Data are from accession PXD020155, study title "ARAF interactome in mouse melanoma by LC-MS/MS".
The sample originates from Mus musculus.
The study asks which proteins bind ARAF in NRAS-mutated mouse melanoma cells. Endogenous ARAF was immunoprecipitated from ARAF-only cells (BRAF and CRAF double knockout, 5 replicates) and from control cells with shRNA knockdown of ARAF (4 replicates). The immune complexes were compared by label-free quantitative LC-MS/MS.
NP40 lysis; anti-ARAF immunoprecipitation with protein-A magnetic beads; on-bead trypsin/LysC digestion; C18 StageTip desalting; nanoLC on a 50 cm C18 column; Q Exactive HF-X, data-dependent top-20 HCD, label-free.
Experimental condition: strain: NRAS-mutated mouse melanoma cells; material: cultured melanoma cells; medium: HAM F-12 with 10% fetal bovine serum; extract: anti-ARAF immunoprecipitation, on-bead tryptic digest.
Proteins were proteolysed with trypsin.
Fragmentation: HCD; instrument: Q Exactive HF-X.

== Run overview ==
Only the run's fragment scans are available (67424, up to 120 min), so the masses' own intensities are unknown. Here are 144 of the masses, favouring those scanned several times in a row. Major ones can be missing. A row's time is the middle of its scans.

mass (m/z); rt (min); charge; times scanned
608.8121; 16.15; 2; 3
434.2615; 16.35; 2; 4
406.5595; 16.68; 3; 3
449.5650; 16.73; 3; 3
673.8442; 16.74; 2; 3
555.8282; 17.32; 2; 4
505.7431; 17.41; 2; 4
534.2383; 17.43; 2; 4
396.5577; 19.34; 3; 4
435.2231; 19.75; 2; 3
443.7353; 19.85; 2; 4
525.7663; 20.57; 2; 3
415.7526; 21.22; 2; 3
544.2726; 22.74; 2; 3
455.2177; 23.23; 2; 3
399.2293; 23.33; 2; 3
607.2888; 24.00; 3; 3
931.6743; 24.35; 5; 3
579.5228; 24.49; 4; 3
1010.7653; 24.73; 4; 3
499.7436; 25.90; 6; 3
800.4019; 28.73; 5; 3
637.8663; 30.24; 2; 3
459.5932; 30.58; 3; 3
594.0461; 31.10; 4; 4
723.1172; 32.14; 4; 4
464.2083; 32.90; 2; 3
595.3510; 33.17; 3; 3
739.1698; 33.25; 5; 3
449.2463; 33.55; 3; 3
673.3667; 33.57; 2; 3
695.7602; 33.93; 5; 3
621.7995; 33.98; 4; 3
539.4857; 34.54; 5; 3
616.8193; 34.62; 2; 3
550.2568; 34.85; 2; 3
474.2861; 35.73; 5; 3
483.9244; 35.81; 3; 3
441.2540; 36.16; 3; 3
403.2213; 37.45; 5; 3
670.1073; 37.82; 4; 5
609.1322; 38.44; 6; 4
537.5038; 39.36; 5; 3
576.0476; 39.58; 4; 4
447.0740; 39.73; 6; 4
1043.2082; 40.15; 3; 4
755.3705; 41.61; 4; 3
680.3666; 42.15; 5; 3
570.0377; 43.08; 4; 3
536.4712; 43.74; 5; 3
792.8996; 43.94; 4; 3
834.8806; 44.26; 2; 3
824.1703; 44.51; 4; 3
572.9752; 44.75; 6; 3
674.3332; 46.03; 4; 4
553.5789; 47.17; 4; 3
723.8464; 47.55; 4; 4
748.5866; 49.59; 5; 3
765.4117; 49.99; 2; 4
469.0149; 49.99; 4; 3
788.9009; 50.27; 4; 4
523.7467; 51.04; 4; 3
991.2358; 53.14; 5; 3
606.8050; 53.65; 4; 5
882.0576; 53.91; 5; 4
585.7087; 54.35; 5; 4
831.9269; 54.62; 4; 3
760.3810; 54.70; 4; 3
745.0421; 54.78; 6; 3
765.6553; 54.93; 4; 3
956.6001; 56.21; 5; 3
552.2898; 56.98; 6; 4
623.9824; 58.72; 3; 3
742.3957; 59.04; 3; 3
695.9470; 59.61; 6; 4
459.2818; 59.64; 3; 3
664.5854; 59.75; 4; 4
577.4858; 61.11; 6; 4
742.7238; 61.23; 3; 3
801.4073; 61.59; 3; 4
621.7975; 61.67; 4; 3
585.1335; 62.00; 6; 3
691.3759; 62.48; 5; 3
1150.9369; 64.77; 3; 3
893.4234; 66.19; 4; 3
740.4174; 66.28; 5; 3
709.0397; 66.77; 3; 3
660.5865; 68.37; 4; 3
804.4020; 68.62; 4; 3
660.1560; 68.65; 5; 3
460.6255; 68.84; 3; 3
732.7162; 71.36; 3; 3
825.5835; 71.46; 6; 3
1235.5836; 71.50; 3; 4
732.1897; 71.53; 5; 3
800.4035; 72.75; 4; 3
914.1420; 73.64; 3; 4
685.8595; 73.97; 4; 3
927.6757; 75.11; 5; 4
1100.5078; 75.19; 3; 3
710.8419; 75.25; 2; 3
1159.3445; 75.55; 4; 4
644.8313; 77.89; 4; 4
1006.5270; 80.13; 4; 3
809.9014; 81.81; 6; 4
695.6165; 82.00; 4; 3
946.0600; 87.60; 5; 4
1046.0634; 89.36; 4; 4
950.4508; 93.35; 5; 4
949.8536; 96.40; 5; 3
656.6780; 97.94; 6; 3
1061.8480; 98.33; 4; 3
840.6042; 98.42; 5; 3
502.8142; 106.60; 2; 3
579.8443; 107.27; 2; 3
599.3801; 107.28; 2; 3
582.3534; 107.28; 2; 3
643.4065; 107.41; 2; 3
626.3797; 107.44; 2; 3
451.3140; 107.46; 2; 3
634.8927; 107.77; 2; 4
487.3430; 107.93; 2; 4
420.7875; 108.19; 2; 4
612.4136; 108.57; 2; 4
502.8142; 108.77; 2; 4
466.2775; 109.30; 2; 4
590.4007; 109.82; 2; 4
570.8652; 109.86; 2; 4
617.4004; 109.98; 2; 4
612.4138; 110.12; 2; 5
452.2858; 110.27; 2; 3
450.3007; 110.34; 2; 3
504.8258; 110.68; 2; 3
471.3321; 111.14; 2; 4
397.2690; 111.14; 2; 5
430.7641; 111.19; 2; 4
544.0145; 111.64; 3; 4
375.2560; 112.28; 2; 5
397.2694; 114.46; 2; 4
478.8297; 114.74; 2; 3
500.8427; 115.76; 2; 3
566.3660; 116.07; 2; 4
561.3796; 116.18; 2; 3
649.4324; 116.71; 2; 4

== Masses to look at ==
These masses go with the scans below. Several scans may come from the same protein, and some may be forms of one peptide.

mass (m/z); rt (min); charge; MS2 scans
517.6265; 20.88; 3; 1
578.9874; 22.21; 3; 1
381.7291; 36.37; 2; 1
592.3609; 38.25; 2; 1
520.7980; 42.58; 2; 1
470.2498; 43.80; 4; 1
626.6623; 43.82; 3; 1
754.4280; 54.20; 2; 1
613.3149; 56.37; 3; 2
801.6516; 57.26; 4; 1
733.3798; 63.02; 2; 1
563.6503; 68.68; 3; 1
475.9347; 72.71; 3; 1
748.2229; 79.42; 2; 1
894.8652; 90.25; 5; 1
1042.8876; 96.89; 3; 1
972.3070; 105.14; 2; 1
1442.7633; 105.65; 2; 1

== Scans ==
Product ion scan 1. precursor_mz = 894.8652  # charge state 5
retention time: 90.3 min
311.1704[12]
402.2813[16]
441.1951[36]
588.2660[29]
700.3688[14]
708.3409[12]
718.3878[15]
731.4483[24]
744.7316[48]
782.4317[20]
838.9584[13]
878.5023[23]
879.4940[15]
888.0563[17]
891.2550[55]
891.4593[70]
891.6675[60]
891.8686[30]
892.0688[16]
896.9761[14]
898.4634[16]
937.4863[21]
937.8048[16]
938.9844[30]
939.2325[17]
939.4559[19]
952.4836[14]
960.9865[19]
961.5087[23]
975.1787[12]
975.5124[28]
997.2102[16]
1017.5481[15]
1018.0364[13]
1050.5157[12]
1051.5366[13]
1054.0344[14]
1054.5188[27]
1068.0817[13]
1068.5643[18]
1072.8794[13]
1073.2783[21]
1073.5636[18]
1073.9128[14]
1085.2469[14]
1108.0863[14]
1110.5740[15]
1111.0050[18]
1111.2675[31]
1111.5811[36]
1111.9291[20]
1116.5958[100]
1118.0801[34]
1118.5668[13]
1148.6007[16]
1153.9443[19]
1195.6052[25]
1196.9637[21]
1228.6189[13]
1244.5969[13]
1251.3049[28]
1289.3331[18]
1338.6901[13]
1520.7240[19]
Peaks accounted for: none
Ranking: not identified

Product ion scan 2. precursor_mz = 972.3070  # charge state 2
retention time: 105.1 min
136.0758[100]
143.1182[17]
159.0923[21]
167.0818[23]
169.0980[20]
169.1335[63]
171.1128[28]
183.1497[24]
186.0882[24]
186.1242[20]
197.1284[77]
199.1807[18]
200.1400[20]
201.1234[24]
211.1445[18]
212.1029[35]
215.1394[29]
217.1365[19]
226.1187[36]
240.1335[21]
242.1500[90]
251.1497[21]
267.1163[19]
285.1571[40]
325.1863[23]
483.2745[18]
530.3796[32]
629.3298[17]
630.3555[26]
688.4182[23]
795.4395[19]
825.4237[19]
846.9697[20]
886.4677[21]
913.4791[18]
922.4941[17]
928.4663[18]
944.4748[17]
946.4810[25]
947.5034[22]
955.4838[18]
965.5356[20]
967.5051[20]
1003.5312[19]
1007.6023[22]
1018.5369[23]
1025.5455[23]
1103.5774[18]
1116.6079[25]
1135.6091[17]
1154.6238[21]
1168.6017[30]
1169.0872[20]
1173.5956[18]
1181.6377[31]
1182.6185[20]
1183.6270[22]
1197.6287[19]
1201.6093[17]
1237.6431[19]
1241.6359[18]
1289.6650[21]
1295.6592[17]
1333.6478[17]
Peaks accounted for: none
Ranking: unassigned

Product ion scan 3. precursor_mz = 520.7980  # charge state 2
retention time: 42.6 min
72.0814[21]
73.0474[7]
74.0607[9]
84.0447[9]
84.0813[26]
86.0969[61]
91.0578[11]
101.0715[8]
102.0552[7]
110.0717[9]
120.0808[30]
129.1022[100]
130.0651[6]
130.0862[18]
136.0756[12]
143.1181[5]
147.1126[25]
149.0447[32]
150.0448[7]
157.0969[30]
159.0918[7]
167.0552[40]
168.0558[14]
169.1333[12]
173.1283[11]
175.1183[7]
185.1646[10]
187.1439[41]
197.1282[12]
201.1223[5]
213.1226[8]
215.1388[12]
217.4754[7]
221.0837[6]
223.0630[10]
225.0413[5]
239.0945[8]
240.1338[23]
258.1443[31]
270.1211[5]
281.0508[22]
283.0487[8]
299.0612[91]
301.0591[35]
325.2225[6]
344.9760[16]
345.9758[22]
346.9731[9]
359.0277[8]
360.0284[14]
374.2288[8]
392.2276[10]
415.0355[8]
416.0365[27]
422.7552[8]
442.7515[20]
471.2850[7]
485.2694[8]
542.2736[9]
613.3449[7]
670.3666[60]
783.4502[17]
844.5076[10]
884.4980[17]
Peaks accounted for:
| m/z | ion |
|---|---|
| 129.1022 | a2 |
| 86.0969 | imm(L/I) |
| 670.3666 | y5 |
| 187.1439 | internal-TL-CO |
| 258.1443 | b3 |
| 120.0808 | imm(F) |
| 157.0969 | b2 |
| 84.0813 | imm(K-NH3) |
| 147.1126 | y1 |
| 240.1338 | b3-H2O |
| 72.0814 | imm(V) |
| 442.7515 | y7++ |
| 130.0862 | y1-NH3 |
| 884.4980 | y7 |
| 783.4502 | y6 |
| 136.0756 | imm(Y) |
| 215.1388 | internal-TL |
| 197.1282 | internal-TL-H2O |
| 173.1283 | internal-VT-CO |
| 392.2276 | y6++ |
| 74.0607 | imm(T) |
| 613.3449 | y4 |
| 201.1223 | internal-VT |
Ranking:
1) GVTLGFRYK (firm)

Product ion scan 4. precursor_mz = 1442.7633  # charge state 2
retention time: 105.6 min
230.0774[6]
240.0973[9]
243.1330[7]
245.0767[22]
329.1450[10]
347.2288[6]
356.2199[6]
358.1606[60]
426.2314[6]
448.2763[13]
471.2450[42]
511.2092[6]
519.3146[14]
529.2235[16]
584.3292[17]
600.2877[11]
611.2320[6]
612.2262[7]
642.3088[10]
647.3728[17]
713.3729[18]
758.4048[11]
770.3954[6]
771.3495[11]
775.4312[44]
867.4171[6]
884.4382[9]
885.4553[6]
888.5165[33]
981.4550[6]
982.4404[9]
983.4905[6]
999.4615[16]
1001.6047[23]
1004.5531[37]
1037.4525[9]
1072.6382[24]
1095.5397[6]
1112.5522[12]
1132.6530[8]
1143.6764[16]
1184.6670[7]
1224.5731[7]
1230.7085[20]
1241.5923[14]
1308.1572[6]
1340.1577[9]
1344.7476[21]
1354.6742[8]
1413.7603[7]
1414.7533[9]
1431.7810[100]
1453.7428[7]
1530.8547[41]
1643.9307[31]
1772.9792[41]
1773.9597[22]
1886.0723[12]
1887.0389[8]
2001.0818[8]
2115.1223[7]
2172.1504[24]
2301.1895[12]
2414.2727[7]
Peaks accounted for:
| m/z | ion |
|---|---|
| 1431.7810 | y14 |
| 358.1606 | b3 |
| 775.4312 | y7 |
| 471.2450 | b4 |
| 1530.8547 | y15 |
| 1772.9792 | y17 |
| 888.5165 | y8 |
| 1643.9307 | y16 |
| 1072.6382 | y10 |
| 2172.1504 | y21 |
| 1001.6047 | y9 |
| 245.0767 | b2 |
| 1344.7476 | y13 |
| 1230.7085 | y12 |
| 713.3729 | b6 |
| 647.3728 | y6 |
| 584.3292 | b5 |
| 999.4615 | b9 |
| 1143.6764 | y11 |
| 519.3146 | y5 |
| 1241.5923 | b11 |
| 448.2763 | y4 |
| 2301.1895 | y22 |
| 1886.0723 | y18 |
| 1112.5522 | b10 |
| 758.4048 | y7-NH3 |
| 982.4404 | b9-NH3 |
| 884.4382 | b8 |
| 1414.7533 | y14-NH3 |
| 2001.0818 | y19 |
| 1354.6742 | b12 |
| 2414.2727 | y23 |
| 2115.1223 | y20 |
| 243.1330 | internal-EL |
| 1453.7428 | b13 |
| 1413.7603 | y14-H2O |
| 1224.5731 | b11-NH3 |
| 347.2288 | y3 |
| 981.4550 | b9-H2O |
| 770.3954 | b7 |
| 230.0774 | internal-ND |
| 867.4171 | b8-NH3 |
| 356.2199 | internal-ELI |
Ranking:
1) DELILEGNDIELVSNSAALIQQATTVK (firm)

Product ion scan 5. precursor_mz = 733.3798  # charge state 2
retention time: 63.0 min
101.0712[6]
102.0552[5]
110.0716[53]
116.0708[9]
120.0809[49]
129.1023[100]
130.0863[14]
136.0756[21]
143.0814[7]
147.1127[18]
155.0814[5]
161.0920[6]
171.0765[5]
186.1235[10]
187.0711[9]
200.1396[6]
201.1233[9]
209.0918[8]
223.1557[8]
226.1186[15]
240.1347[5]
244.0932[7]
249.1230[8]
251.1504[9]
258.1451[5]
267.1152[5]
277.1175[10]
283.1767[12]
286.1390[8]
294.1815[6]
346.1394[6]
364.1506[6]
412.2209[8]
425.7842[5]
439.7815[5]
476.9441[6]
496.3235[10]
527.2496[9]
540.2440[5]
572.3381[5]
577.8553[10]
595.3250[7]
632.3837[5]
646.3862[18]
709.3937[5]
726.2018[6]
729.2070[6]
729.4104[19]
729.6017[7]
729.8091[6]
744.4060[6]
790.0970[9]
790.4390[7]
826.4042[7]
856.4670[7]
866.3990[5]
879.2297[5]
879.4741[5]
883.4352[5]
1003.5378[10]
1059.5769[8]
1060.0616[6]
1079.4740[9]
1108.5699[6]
Peaks accounted for:
| m/z | ion |
|---|---|
| 129.1023 | y1-H2O |
| 110.0716 | imm(H) |
| 120.0809 | imm(F) |
| 147.1127 | y1 |
| 226.1186 | internal-AGP |
| 130.0863 | y1-NH3 |
| 283.1767 | y3-H2O |
| 1003.5378 | y9 |
| 277.1175 | b2 |
| 249.1230 | a2 |
| 856.4670 | y8 |
| 595.3250 | y11++ |
| 346.1394 | b3-H2O |
| 364.1506 | b3 |
| 572.3381 | y6 |
| 709.3937 | y7 |
| 102.0552 | imm(E) |
Ranking:
1) FESVFFHSLAGPK (firm)

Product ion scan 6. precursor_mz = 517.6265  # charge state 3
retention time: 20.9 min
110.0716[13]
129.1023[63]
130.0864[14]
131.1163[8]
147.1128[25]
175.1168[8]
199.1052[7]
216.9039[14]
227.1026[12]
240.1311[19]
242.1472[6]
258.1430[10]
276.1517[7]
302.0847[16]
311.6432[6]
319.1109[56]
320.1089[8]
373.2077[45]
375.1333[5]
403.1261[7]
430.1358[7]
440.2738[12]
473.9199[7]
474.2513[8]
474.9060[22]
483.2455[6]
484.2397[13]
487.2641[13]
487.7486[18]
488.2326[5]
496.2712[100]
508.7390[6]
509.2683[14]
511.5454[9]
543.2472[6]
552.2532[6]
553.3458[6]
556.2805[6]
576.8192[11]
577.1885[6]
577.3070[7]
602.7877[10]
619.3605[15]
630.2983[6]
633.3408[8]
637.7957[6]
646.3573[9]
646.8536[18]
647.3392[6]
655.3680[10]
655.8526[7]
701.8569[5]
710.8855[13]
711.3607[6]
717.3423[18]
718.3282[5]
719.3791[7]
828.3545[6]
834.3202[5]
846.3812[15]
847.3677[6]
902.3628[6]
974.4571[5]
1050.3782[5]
Peaks accounted for:
| m/z | ion |
|---|---|
| 129.1023 | y1-H2O |
| 147.1128 | y1 |
| 646.8536 | y10-NH3++ |
| 130.0864 | y1-NH3 |
| 110.0716 | imm(H) |
| 710.8855 | y11-NH3++ |
| 440.2738 | y3 |
| 655.3680 | y10++ |
| 646.3573 | y10-H2O++ |
| 553.3458 | y4 |
| 242.1472 | b2 |
Ranking:
1) LQQEKEELIHRK (good)

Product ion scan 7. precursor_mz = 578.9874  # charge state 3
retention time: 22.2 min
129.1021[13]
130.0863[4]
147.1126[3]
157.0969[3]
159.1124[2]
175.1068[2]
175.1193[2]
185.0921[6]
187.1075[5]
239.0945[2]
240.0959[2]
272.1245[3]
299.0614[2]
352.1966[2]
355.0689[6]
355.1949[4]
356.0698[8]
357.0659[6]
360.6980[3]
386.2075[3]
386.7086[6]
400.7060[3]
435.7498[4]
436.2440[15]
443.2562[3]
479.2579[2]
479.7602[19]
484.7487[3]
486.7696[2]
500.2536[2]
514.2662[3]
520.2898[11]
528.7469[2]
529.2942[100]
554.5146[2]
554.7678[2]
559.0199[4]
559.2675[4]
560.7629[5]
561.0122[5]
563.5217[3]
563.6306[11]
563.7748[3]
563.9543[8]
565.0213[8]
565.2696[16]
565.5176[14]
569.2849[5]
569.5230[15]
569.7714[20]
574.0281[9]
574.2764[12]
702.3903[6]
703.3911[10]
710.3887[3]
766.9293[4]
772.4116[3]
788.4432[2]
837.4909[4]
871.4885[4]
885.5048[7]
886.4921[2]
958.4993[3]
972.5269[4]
Peaks accounted for:
| m/z | ion |
|---|---|
| 129.1021 | y1-H2O |
| 185.0921 | b2-H2O |
| 187.1075 | y2-NH3 |
| 837.4909 | y8 |
| 766.9293 | y14++ |
| 130.0863 | y1-NH3 |
| 147.1126 | y1 |
| 710.3887 | y13++ |
| 175.1068 | a2 |
Ranking:
1) TTIESHTKPSPRVPGK (good)

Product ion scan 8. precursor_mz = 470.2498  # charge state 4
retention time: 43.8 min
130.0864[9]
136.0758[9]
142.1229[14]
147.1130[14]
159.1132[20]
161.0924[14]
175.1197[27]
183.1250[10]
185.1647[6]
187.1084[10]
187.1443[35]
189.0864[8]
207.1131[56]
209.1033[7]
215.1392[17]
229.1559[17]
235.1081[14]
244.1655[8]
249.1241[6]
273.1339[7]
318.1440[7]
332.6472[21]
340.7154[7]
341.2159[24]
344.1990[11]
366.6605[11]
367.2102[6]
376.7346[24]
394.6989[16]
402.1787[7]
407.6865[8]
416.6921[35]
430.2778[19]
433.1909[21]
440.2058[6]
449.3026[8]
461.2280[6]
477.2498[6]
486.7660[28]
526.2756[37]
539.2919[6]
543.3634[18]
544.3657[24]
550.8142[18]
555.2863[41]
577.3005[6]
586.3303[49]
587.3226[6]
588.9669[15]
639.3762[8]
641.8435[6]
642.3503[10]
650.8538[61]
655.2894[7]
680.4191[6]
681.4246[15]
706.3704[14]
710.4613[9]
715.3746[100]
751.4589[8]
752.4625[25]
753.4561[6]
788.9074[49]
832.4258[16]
Peaks accounted for:
| m/z | ion |
|---|---|
| 715.3746 | y12++ |
| 650.8538 | y11++ |
| 207.1131 | internal-SF-CO |
| 788.9074 | y13++ |
| 586.3303 | y10++ |
| 555.2863 | y14+++ |
| 526.2756 | y13+++ |
| 187.1443 | a2 |
| 486.7660 | y8++ |
| 175.1197 | y1 |
| 550.8142 | y9++ |
| 215.1392 | b2 |
| 832.4258 | y14++ |
| 588.9669 | y15+++ |
| 706.3704 | y12-H2O++ |
| 235.1081 | internal-SF |
| 161.0924 | internal-TS-CO |
| 344.1990 | y5++ |
| 642.3503 | y11-H2O++ isotope |
| 189.0864 | internal-TS |
| 641.8435 | y11-H2O++ |
| 477.2498 | y12+++ |
Ranking:
1) ITSFEEAKGLDRINER (firm)

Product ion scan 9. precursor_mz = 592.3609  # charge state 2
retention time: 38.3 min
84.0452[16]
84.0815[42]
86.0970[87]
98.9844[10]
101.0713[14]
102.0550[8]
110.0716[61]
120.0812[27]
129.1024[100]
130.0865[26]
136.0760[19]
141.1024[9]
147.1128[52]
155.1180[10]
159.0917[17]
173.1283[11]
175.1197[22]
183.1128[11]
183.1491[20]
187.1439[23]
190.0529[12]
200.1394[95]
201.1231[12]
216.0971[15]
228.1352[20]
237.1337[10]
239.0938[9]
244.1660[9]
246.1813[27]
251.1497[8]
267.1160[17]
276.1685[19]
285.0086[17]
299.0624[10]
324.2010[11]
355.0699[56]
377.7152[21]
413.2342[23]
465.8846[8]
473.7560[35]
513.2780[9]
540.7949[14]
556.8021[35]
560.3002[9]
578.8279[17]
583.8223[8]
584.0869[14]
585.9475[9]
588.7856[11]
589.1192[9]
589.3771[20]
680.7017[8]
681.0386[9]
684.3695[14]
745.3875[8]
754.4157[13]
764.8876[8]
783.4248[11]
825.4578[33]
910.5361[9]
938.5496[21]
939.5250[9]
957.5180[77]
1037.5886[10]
Peaks accounted for:
| m/z | ion |
|---|---|
| 129.1024 | y1-H2O |
| 86.0970 | imm(L/I) |
| 147.1128 | y1 |
| 84.0815 | imm(K-NH3) |
| 825.4578 | b7 |
| 246.1813 | y2 |
| 130.0865 | y1-NH3 |
| 413.2342 | b7++ |
| 377.7152 | b6++ |
| 938.5496 | b8 |
| 84.0452 | imm(E-H2O) |
| 101.0713 | imm(Q) |
| 754.4157 | b6 |
| 513.2780 | b4 |
| 102.0550 | imm(E) |
Ranking:
1) REVQLQAIVK (firm)

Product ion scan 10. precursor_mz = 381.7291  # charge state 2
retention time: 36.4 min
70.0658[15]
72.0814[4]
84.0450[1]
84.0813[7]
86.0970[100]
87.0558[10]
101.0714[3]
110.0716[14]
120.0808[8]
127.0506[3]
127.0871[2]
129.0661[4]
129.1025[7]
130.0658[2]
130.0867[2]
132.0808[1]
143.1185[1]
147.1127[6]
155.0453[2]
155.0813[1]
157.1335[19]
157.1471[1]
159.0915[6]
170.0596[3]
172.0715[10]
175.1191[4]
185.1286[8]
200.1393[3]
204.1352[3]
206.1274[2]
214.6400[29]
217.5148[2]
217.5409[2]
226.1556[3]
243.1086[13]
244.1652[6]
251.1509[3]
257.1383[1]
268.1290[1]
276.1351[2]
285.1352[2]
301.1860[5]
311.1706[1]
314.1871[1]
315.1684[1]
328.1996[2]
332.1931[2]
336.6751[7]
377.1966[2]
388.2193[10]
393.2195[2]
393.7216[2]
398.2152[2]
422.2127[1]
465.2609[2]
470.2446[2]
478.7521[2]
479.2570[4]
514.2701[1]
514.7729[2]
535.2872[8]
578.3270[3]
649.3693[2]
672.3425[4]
Peaks accounted for:
| m/z | ion |
|---|---|
| 86.0970 | imm(L/I) |
| 157.1335 | a2 |
| 185.1286 | b2 |
| 120.0808 | imm(F) |
| 129.1025 | y1-H2O |
| 84.0813 | imm(K-NH3) |
| 147.1127 | y1 |
| 479.2570 | y4 |
| 72.0814 | imm(V) |
| 101.0714 | imm(Q) |
| 578.3270 | y5 |
| 204.1352 | y2 |
| 332.1931 | y3 |
| 130.0867 | y1-NH3 |
| 276.1351 | internal-FQ |
| 649.3693 | y6 |
| 315.1684 | y3-NH3 |
| 84.0450 | imm(Q-NH3) |
Ranking:
1) IAVFQGK (firm)
Apparently also in the isolation window: LAGNLHFSGPK, 3+, precursor 380.88. Ions: y2 244.1652, y3 301.1860, y4 388.2193, y5 535.2872, y6 672.3425

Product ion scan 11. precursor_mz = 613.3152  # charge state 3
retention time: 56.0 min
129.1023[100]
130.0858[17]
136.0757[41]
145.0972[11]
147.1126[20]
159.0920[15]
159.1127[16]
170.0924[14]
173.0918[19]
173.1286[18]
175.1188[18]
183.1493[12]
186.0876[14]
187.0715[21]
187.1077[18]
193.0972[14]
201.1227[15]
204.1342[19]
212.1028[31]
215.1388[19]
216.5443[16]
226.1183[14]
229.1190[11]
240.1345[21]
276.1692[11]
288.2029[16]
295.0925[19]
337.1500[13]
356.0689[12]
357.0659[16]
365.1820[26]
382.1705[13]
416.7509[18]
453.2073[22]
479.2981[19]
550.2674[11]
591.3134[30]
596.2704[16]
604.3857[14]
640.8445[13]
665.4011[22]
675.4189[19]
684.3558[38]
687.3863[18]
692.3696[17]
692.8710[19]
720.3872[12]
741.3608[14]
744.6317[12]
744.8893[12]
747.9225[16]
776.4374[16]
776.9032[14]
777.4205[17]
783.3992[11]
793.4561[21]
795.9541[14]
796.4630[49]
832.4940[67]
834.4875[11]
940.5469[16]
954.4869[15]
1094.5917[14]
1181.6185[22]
Peaks accounted for:
| m/z | ion |
|---|---|
| 129.1023 | y1-H2O |
| 684.3558 | y13++ |
| 591.3134 | y11++ |
| 1181.6185 | y11 |
| 665.4011 | y6 |
| 453.2073 | b5-H2O |
| 793.4561 | y7 |
| 187.0715 | b2 |
| 147.1126 | y1 |
| 204.1342 | y2 |
| 479.2981 | y4 |
| 187.1077 | y2-NH3 |
| 130.0858 | y1-NH3 |
| 776.4374 | y7-NH3 |
| 1094.5917 | y10 |
| 776.9032 | y15++ |
| 382.1705 | b4-H2O |
| 640.8445 | y12++ |
Ranking:
1) EGVNASVSSDVQSVFKGK (firm)

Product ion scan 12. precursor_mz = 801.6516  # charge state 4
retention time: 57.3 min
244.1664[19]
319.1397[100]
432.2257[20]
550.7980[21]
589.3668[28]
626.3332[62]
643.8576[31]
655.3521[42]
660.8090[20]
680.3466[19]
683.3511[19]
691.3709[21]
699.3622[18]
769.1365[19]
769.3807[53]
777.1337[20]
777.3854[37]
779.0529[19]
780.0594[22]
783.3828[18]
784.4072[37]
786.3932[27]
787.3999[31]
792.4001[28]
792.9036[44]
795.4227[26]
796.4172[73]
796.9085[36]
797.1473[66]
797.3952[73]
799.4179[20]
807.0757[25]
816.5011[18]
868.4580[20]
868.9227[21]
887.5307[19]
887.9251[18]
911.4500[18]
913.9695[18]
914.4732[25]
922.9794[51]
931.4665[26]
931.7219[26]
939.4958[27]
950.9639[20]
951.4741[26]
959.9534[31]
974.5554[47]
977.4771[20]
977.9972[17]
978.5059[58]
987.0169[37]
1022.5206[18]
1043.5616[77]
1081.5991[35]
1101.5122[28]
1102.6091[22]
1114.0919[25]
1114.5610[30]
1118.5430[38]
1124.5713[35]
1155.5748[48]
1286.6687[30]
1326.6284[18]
Peaks accounted for: none
Ranking: unknown

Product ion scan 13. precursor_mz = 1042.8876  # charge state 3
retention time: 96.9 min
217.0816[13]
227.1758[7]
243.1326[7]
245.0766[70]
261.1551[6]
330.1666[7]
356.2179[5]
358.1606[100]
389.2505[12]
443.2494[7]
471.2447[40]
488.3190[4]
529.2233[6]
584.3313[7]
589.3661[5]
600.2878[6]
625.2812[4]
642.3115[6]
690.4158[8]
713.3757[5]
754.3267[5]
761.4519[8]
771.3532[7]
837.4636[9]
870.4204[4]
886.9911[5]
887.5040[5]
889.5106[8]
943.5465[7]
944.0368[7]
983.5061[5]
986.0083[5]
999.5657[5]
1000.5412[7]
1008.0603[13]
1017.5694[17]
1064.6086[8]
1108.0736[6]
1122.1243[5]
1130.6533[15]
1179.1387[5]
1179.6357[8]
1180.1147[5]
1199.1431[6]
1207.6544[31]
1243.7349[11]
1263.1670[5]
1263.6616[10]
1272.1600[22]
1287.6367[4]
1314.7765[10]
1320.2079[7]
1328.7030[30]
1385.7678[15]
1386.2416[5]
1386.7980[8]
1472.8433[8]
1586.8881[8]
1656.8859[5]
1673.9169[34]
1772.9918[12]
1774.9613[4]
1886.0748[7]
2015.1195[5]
Against scan 4, this peptide measures about 242.13 Da heavier. Recurring here: that scan's b2, b3, b4, b5 and b6. Shifted by that mass: scan 4's y3 to 589.3661 (y5 here), y4 to 690.4158 (y6 here), y5 to 761.4519 (y7 here), y6 to 889.5106 (y8 here), y7 to 1017.5694 (y9 here).
Peaks accounted for:
| m/z | ion |
|---|---|
| 358.1606 | b3 |
| 245.0766 | b2 |
| 471.2447 | b4 |
| 1673.9169 | y16 |
| 1207.6544 | y23++ |
| 1328.7030 | y25++ |
| 1272.1600 | y24++ |
| 1017.5694 | y9 |
| 1130.6533 | y10 |
| 1008.0603 | y19++ |
| 217.0816 | a2 |
| 1772.9918 | y17 |
| 389.2505 | y3 |
| 1243.7349 | y11 |
| 1314.7765 | y12 |
| 1263.6616 | y24-NH3++ |
| 837.4636 | y16++ |
| 1472.8433 | y14 |
| 1064.6086 | y20++ |
| 690.4158 | y6 |
| 1586.8881 | y15 |
| 889.5106 | y8 |
| 1179.6357 | y22++ isotope |
| 761.4519 | y7 |
| 943.5465 | y18++ |
| 1000.5412 | y9-NH3 |
| 227.1758 | internal-LI |
| 1886.0748 | y18 |
| 584.3313 | b5 |
| 330.1666 | a3 |
| 243.1326 | internal-EL |
| 1320.2079 | y25-NH3++ |
| 443.2494 | a4 |
| 261.1551 | y2 |
| 1199.1431 | y23-NH3++ |
| 713.3757 | b6 |
| 2015.1195 | y19 |
| 886.9911 | y17++ |
| 999.5657 | y9-H2O |
| 356.2179 | internal-ELI |
| 1122.1243 | y21++ |
| 1263.1670 | y24-H2O++ |
| 1656.8859 | y16-NH3 |
| 1179.1387 | y22++ |
| 589.3661 | y5 |
| 488.3190 | y4 |
Ranking:
1) DELILEGNDIELVSNSAALIQQATTVKNK (firm)

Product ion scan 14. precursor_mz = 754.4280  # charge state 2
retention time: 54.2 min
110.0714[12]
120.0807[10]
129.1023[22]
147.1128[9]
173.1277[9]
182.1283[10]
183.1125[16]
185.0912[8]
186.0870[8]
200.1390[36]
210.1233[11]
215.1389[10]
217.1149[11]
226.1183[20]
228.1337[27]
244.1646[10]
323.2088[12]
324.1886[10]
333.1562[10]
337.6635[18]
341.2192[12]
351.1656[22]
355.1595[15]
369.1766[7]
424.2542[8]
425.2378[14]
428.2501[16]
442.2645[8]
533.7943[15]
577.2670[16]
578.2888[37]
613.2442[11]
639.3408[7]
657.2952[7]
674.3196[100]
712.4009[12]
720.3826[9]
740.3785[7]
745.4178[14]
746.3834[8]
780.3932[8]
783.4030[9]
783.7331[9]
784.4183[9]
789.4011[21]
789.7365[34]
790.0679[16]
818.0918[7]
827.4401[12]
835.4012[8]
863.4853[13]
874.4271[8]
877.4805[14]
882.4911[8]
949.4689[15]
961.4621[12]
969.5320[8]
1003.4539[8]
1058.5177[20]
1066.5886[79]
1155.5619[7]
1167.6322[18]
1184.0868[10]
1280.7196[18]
Peaks accounted for:
| m/z | ion |
|---|---|
| 1066.5886 | y11 |
| 200.1390 | a2 |
| 228.1337 | b2 |
| 129.1023 | y1-H2O |
| 1280.7196 | y13 |
| 1167.6322 | y12 |
| 428.2501 | y4 |
| 533.7943 | y11++ |
| 745.4178 | precursor-H2O++ |
| 425.2378 | b4-NH3 |
| 341.2192 | b3 |
| 712.4009 | y7 |
| 323.2088 | b3-H2O |
| 210.1233 | b2-H2O |
| 244.1646 | y2 |
| 324.1886 | b3-NH3 |
| 147.1128 | y1 |
| 969.5320 | y10 |
| 424.2542 | b4-H2O |
| 442.2645 | b4 |
| 882.4911 | y9 |
Ranking:
1) QVLTPSGLGVQPSPK (firm)

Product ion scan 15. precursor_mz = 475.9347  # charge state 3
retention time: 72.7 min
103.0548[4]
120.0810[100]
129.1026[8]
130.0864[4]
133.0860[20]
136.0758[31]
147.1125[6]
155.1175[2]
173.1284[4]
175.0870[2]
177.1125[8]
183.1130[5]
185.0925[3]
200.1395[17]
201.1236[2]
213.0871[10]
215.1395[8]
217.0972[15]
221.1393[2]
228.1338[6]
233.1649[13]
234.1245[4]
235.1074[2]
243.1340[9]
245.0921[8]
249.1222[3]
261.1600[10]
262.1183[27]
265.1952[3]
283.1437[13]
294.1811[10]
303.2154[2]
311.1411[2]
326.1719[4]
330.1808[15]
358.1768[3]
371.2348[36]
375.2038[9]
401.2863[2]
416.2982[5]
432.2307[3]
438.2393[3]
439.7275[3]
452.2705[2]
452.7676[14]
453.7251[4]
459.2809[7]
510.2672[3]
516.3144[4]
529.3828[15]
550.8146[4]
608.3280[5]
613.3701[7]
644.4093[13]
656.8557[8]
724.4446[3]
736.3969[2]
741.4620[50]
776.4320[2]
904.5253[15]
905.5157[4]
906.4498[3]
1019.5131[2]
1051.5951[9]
Peaks accounted for:
| m/z | ion |
|---|---|
| 120.0810 | imm(F) |
| 741.4620 | y6 |
| 371.2348 | y6++ |
| 136.0758 | imm(Y) |
| 262.1183 | b2 |
| 200.1395 | y3-NH3++ |
| 904.5253 | y7 |
| 529.3828 | y4 |
| 452.7676 | y7++ |
| 283.1437 | internal-FY-CO |
| 233.1649 | internal-IF-CO |
| 644.4093 | y5 |
| 261.1600 | internal-IF |
| 213.0871 | internal-PD |
| 375.2038 | b3 |
| 1051.5951 | y8 |
| 129.1026 | y1-H2O |
| 245.0921 | b2-NH3 |
| 228.1338 | internal-NI |
| 147.1125 | y1 |
| 416.2982 | y3 |
| 130.0864 | y1-NH3 |
| 234.1245 | a2 |
| 326.1719 | internal-PDL |
| 358.1768 | b3-NH3 |
| 185.0925 | internal-PD-CO |
| 265.1952 | y4++ |
| 311.1411 | internal-FY |
| 303.2154 | y2 |
Ranking:
1) FNIFYPDLIRK (firm)

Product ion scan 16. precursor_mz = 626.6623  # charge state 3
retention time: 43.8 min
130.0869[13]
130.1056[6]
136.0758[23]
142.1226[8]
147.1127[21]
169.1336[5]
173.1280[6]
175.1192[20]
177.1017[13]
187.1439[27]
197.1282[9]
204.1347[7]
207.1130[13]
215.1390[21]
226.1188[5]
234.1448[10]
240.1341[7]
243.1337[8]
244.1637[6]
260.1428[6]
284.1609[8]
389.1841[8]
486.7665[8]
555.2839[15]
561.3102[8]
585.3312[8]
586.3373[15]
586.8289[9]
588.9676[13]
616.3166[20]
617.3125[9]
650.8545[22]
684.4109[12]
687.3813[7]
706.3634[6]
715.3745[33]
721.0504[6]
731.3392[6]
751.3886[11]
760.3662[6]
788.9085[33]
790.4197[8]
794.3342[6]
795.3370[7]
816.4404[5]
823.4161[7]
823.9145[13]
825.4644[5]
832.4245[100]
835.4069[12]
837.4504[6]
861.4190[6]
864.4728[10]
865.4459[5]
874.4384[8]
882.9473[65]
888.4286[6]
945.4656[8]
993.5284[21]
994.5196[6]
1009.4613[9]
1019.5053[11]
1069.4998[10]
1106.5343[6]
The same neutral mass as scan 8, at another charge and at about the same time. Shared peaks include that scan's y8++, y10++, y11++, y12++, y13++, y14++, y14+++ and y15+++.
Peaks accounted for:
| m/z | ion |
|---|---|
| 832.4245 | y14++ |
| 882.9473 | y15++ |
| 788.9085 | y13++ |
| 715.3745 | y12++ |
| 187.1439 | a2 |
| 650.8545 | y11++ |
| 215.1390 | b2 |
| 175.1192 | y1 |
| 586.3373 | y10++ |
| 555.2839 | y14+++ |
| 588.9676 | y15+++ |
| 823.9145 | y14-NH3++ |
| 197.1282 | b2-H2O |
| 874.4384 | y15-NH3++ |
| 486.7665 | y8++ |
| 284.1609 | b3-H2O |
| 945.4656 | b9-H2O |
| 823.4161 | y14-H2O++ |
| 706.3634 | y12-H2O++ |
Ranking:
1) ITSFEEAKGLDRINER (firm)

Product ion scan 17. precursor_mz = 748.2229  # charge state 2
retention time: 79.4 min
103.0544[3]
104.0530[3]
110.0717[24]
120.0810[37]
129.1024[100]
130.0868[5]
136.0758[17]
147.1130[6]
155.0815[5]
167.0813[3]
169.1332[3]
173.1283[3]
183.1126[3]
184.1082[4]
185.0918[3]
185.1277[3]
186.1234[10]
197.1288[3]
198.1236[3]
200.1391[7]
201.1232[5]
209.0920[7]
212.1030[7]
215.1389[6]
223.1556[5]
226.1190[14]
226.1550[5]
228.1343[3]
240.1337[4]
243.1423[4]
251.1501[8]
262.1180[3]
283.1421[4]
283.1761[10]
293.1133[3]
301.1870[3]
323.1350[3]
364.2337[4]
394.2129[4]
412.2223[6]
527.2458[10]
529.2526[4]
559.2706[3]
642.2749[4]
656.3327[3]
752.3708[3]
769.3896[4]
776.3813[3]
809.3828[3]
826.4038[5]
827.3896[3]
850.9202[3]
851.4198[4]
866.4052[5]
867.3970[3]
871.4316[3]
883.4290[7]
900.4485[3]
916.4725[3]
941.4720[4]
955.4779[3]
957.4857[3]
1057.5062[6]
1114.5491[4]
Peaks accounted for: none
Ranking: unidentified

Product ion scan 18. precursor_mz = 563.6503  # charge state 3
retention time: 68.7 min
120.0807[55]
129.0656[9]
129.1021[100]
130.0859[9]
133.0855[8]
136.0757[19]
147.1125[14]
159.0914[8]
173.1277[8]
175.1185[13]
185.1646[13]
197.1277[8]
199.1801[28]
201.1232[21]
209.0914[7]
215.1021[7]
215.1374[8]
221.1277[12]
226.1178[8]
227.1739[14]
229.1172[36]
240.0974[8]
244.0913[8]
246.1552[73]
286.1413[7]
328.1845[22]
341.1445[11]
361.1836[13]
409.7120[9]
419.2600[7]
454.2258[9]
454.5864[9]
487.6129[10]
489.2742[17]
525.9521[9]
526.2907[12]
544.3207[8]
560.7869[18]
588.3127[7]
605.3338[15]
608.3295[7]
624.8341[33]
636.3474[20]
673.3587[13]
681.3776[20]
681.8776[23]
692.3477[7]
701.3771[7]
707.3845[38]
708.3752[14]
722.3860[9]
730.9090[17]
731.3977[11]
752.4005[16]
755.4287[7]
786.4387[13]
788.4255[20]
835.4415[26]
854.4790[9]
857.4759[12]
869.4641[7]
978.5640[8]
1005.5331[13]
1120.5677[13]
Peaks accounted for:
| m/z | ion |
|---|---|
| 246.1552 | y2 |
| 120.0807 | imm(F) |
| 707.3845 | y6 |
| 229.1172 | b2 |
| 624.8341 | y11++ |
| 835.4415 | y7 |
| 681.8776 | y12++ isotope |
| 328.1845 | b3 |
| 201.1232 | a2 |
| 636.3474 | y5 |
| 681.3776 | y12++ |
| 788.4255 | y14++ |
| 560.7869 | y10++ |
| 730.9090 | y13++ |
| 489.2742 | y4 |
| 1120.5677 | y10 |
| 1005.5331 | y9 |
| 175.1185 | y1 |
| 361.1836 | y3 |
| 526.2907 | y14+++ isotope |
| 487.6129 | y13+++ |
| 454.5864 | y12+++ |
| 722.3860 | b13++ |
| 525.9521 | y14+++ |
| 409.7120 | y7-NH3++ |
| 755.4287 | b7 |
| 215.1021 | internal-DV |
Ranking:
1) IDVLKDAVQAFKDAR (firm)

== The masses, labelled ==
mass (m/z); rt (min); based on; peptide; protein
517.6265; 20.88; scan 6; LQQEKEELIHRK; Rad50
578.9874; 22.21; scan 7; TTIESHTKPSPRVPGK; Nup214
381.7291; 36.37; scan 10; IAVFQGK; Srfbp1
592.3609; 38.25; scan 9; REVQLQAIVK; Scaper
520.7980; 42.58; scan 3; GVTLGFRYK; Rpl9
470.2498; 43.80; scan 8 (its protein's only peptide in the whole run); ITSFEEAKGLDRINER; Ppp3ca (rests on one peptide)
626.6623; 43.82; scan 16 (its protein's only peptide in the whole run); ITSFEEAKGLDRINER; Ppp3ca (rests on one peptide)
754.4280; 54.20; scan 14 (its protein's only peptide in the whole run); QVLTPSGLGVQPSPK; Klhdc4 (rests on one peptide)
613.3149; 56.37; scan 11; EGVNASVSSDVQSVFKGK; Cactin
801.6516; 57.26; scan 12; no label; -
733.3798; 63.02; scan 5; FESVFFHSLAGPK; Srfbp1
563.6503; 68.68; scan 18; IDVLKDAVQAFKDAR; Srfbp1
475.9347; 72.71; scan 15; FNIFYPDLIRK; Cactin
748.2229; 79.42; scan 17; no label; -
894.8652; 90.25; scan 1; no label; -
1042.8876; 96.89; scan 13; DELILEGNDIELVSNSAALIQQATTVKNK; Rpl9
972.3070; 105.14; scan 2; no label; -
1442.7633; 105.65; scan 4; DELILEGNDIELVSNSAALIQQATTVK; Rpl9

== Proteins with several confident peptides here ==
- Scans 3, 4 and 13: 3 peptides of Large ribosomal subunit protein uL6 (Rpl9, P51410). These scans cover residues 83-91 and 142-170 of its 192 residues.
- Scans 5, 10 and 18: 3 peptides of Serum response factor-binding protein 1 (Srfbp1, Q9CZ91). These scans cover residues 123-137, 352-364 and 429-435 of its 441 residues.
- Scans 11 and 15: 2 peptides of Splicing factor Cactin (Cactin, Q9CS00). These scans cover residues 414-431 and 692-702 of its 772 residues.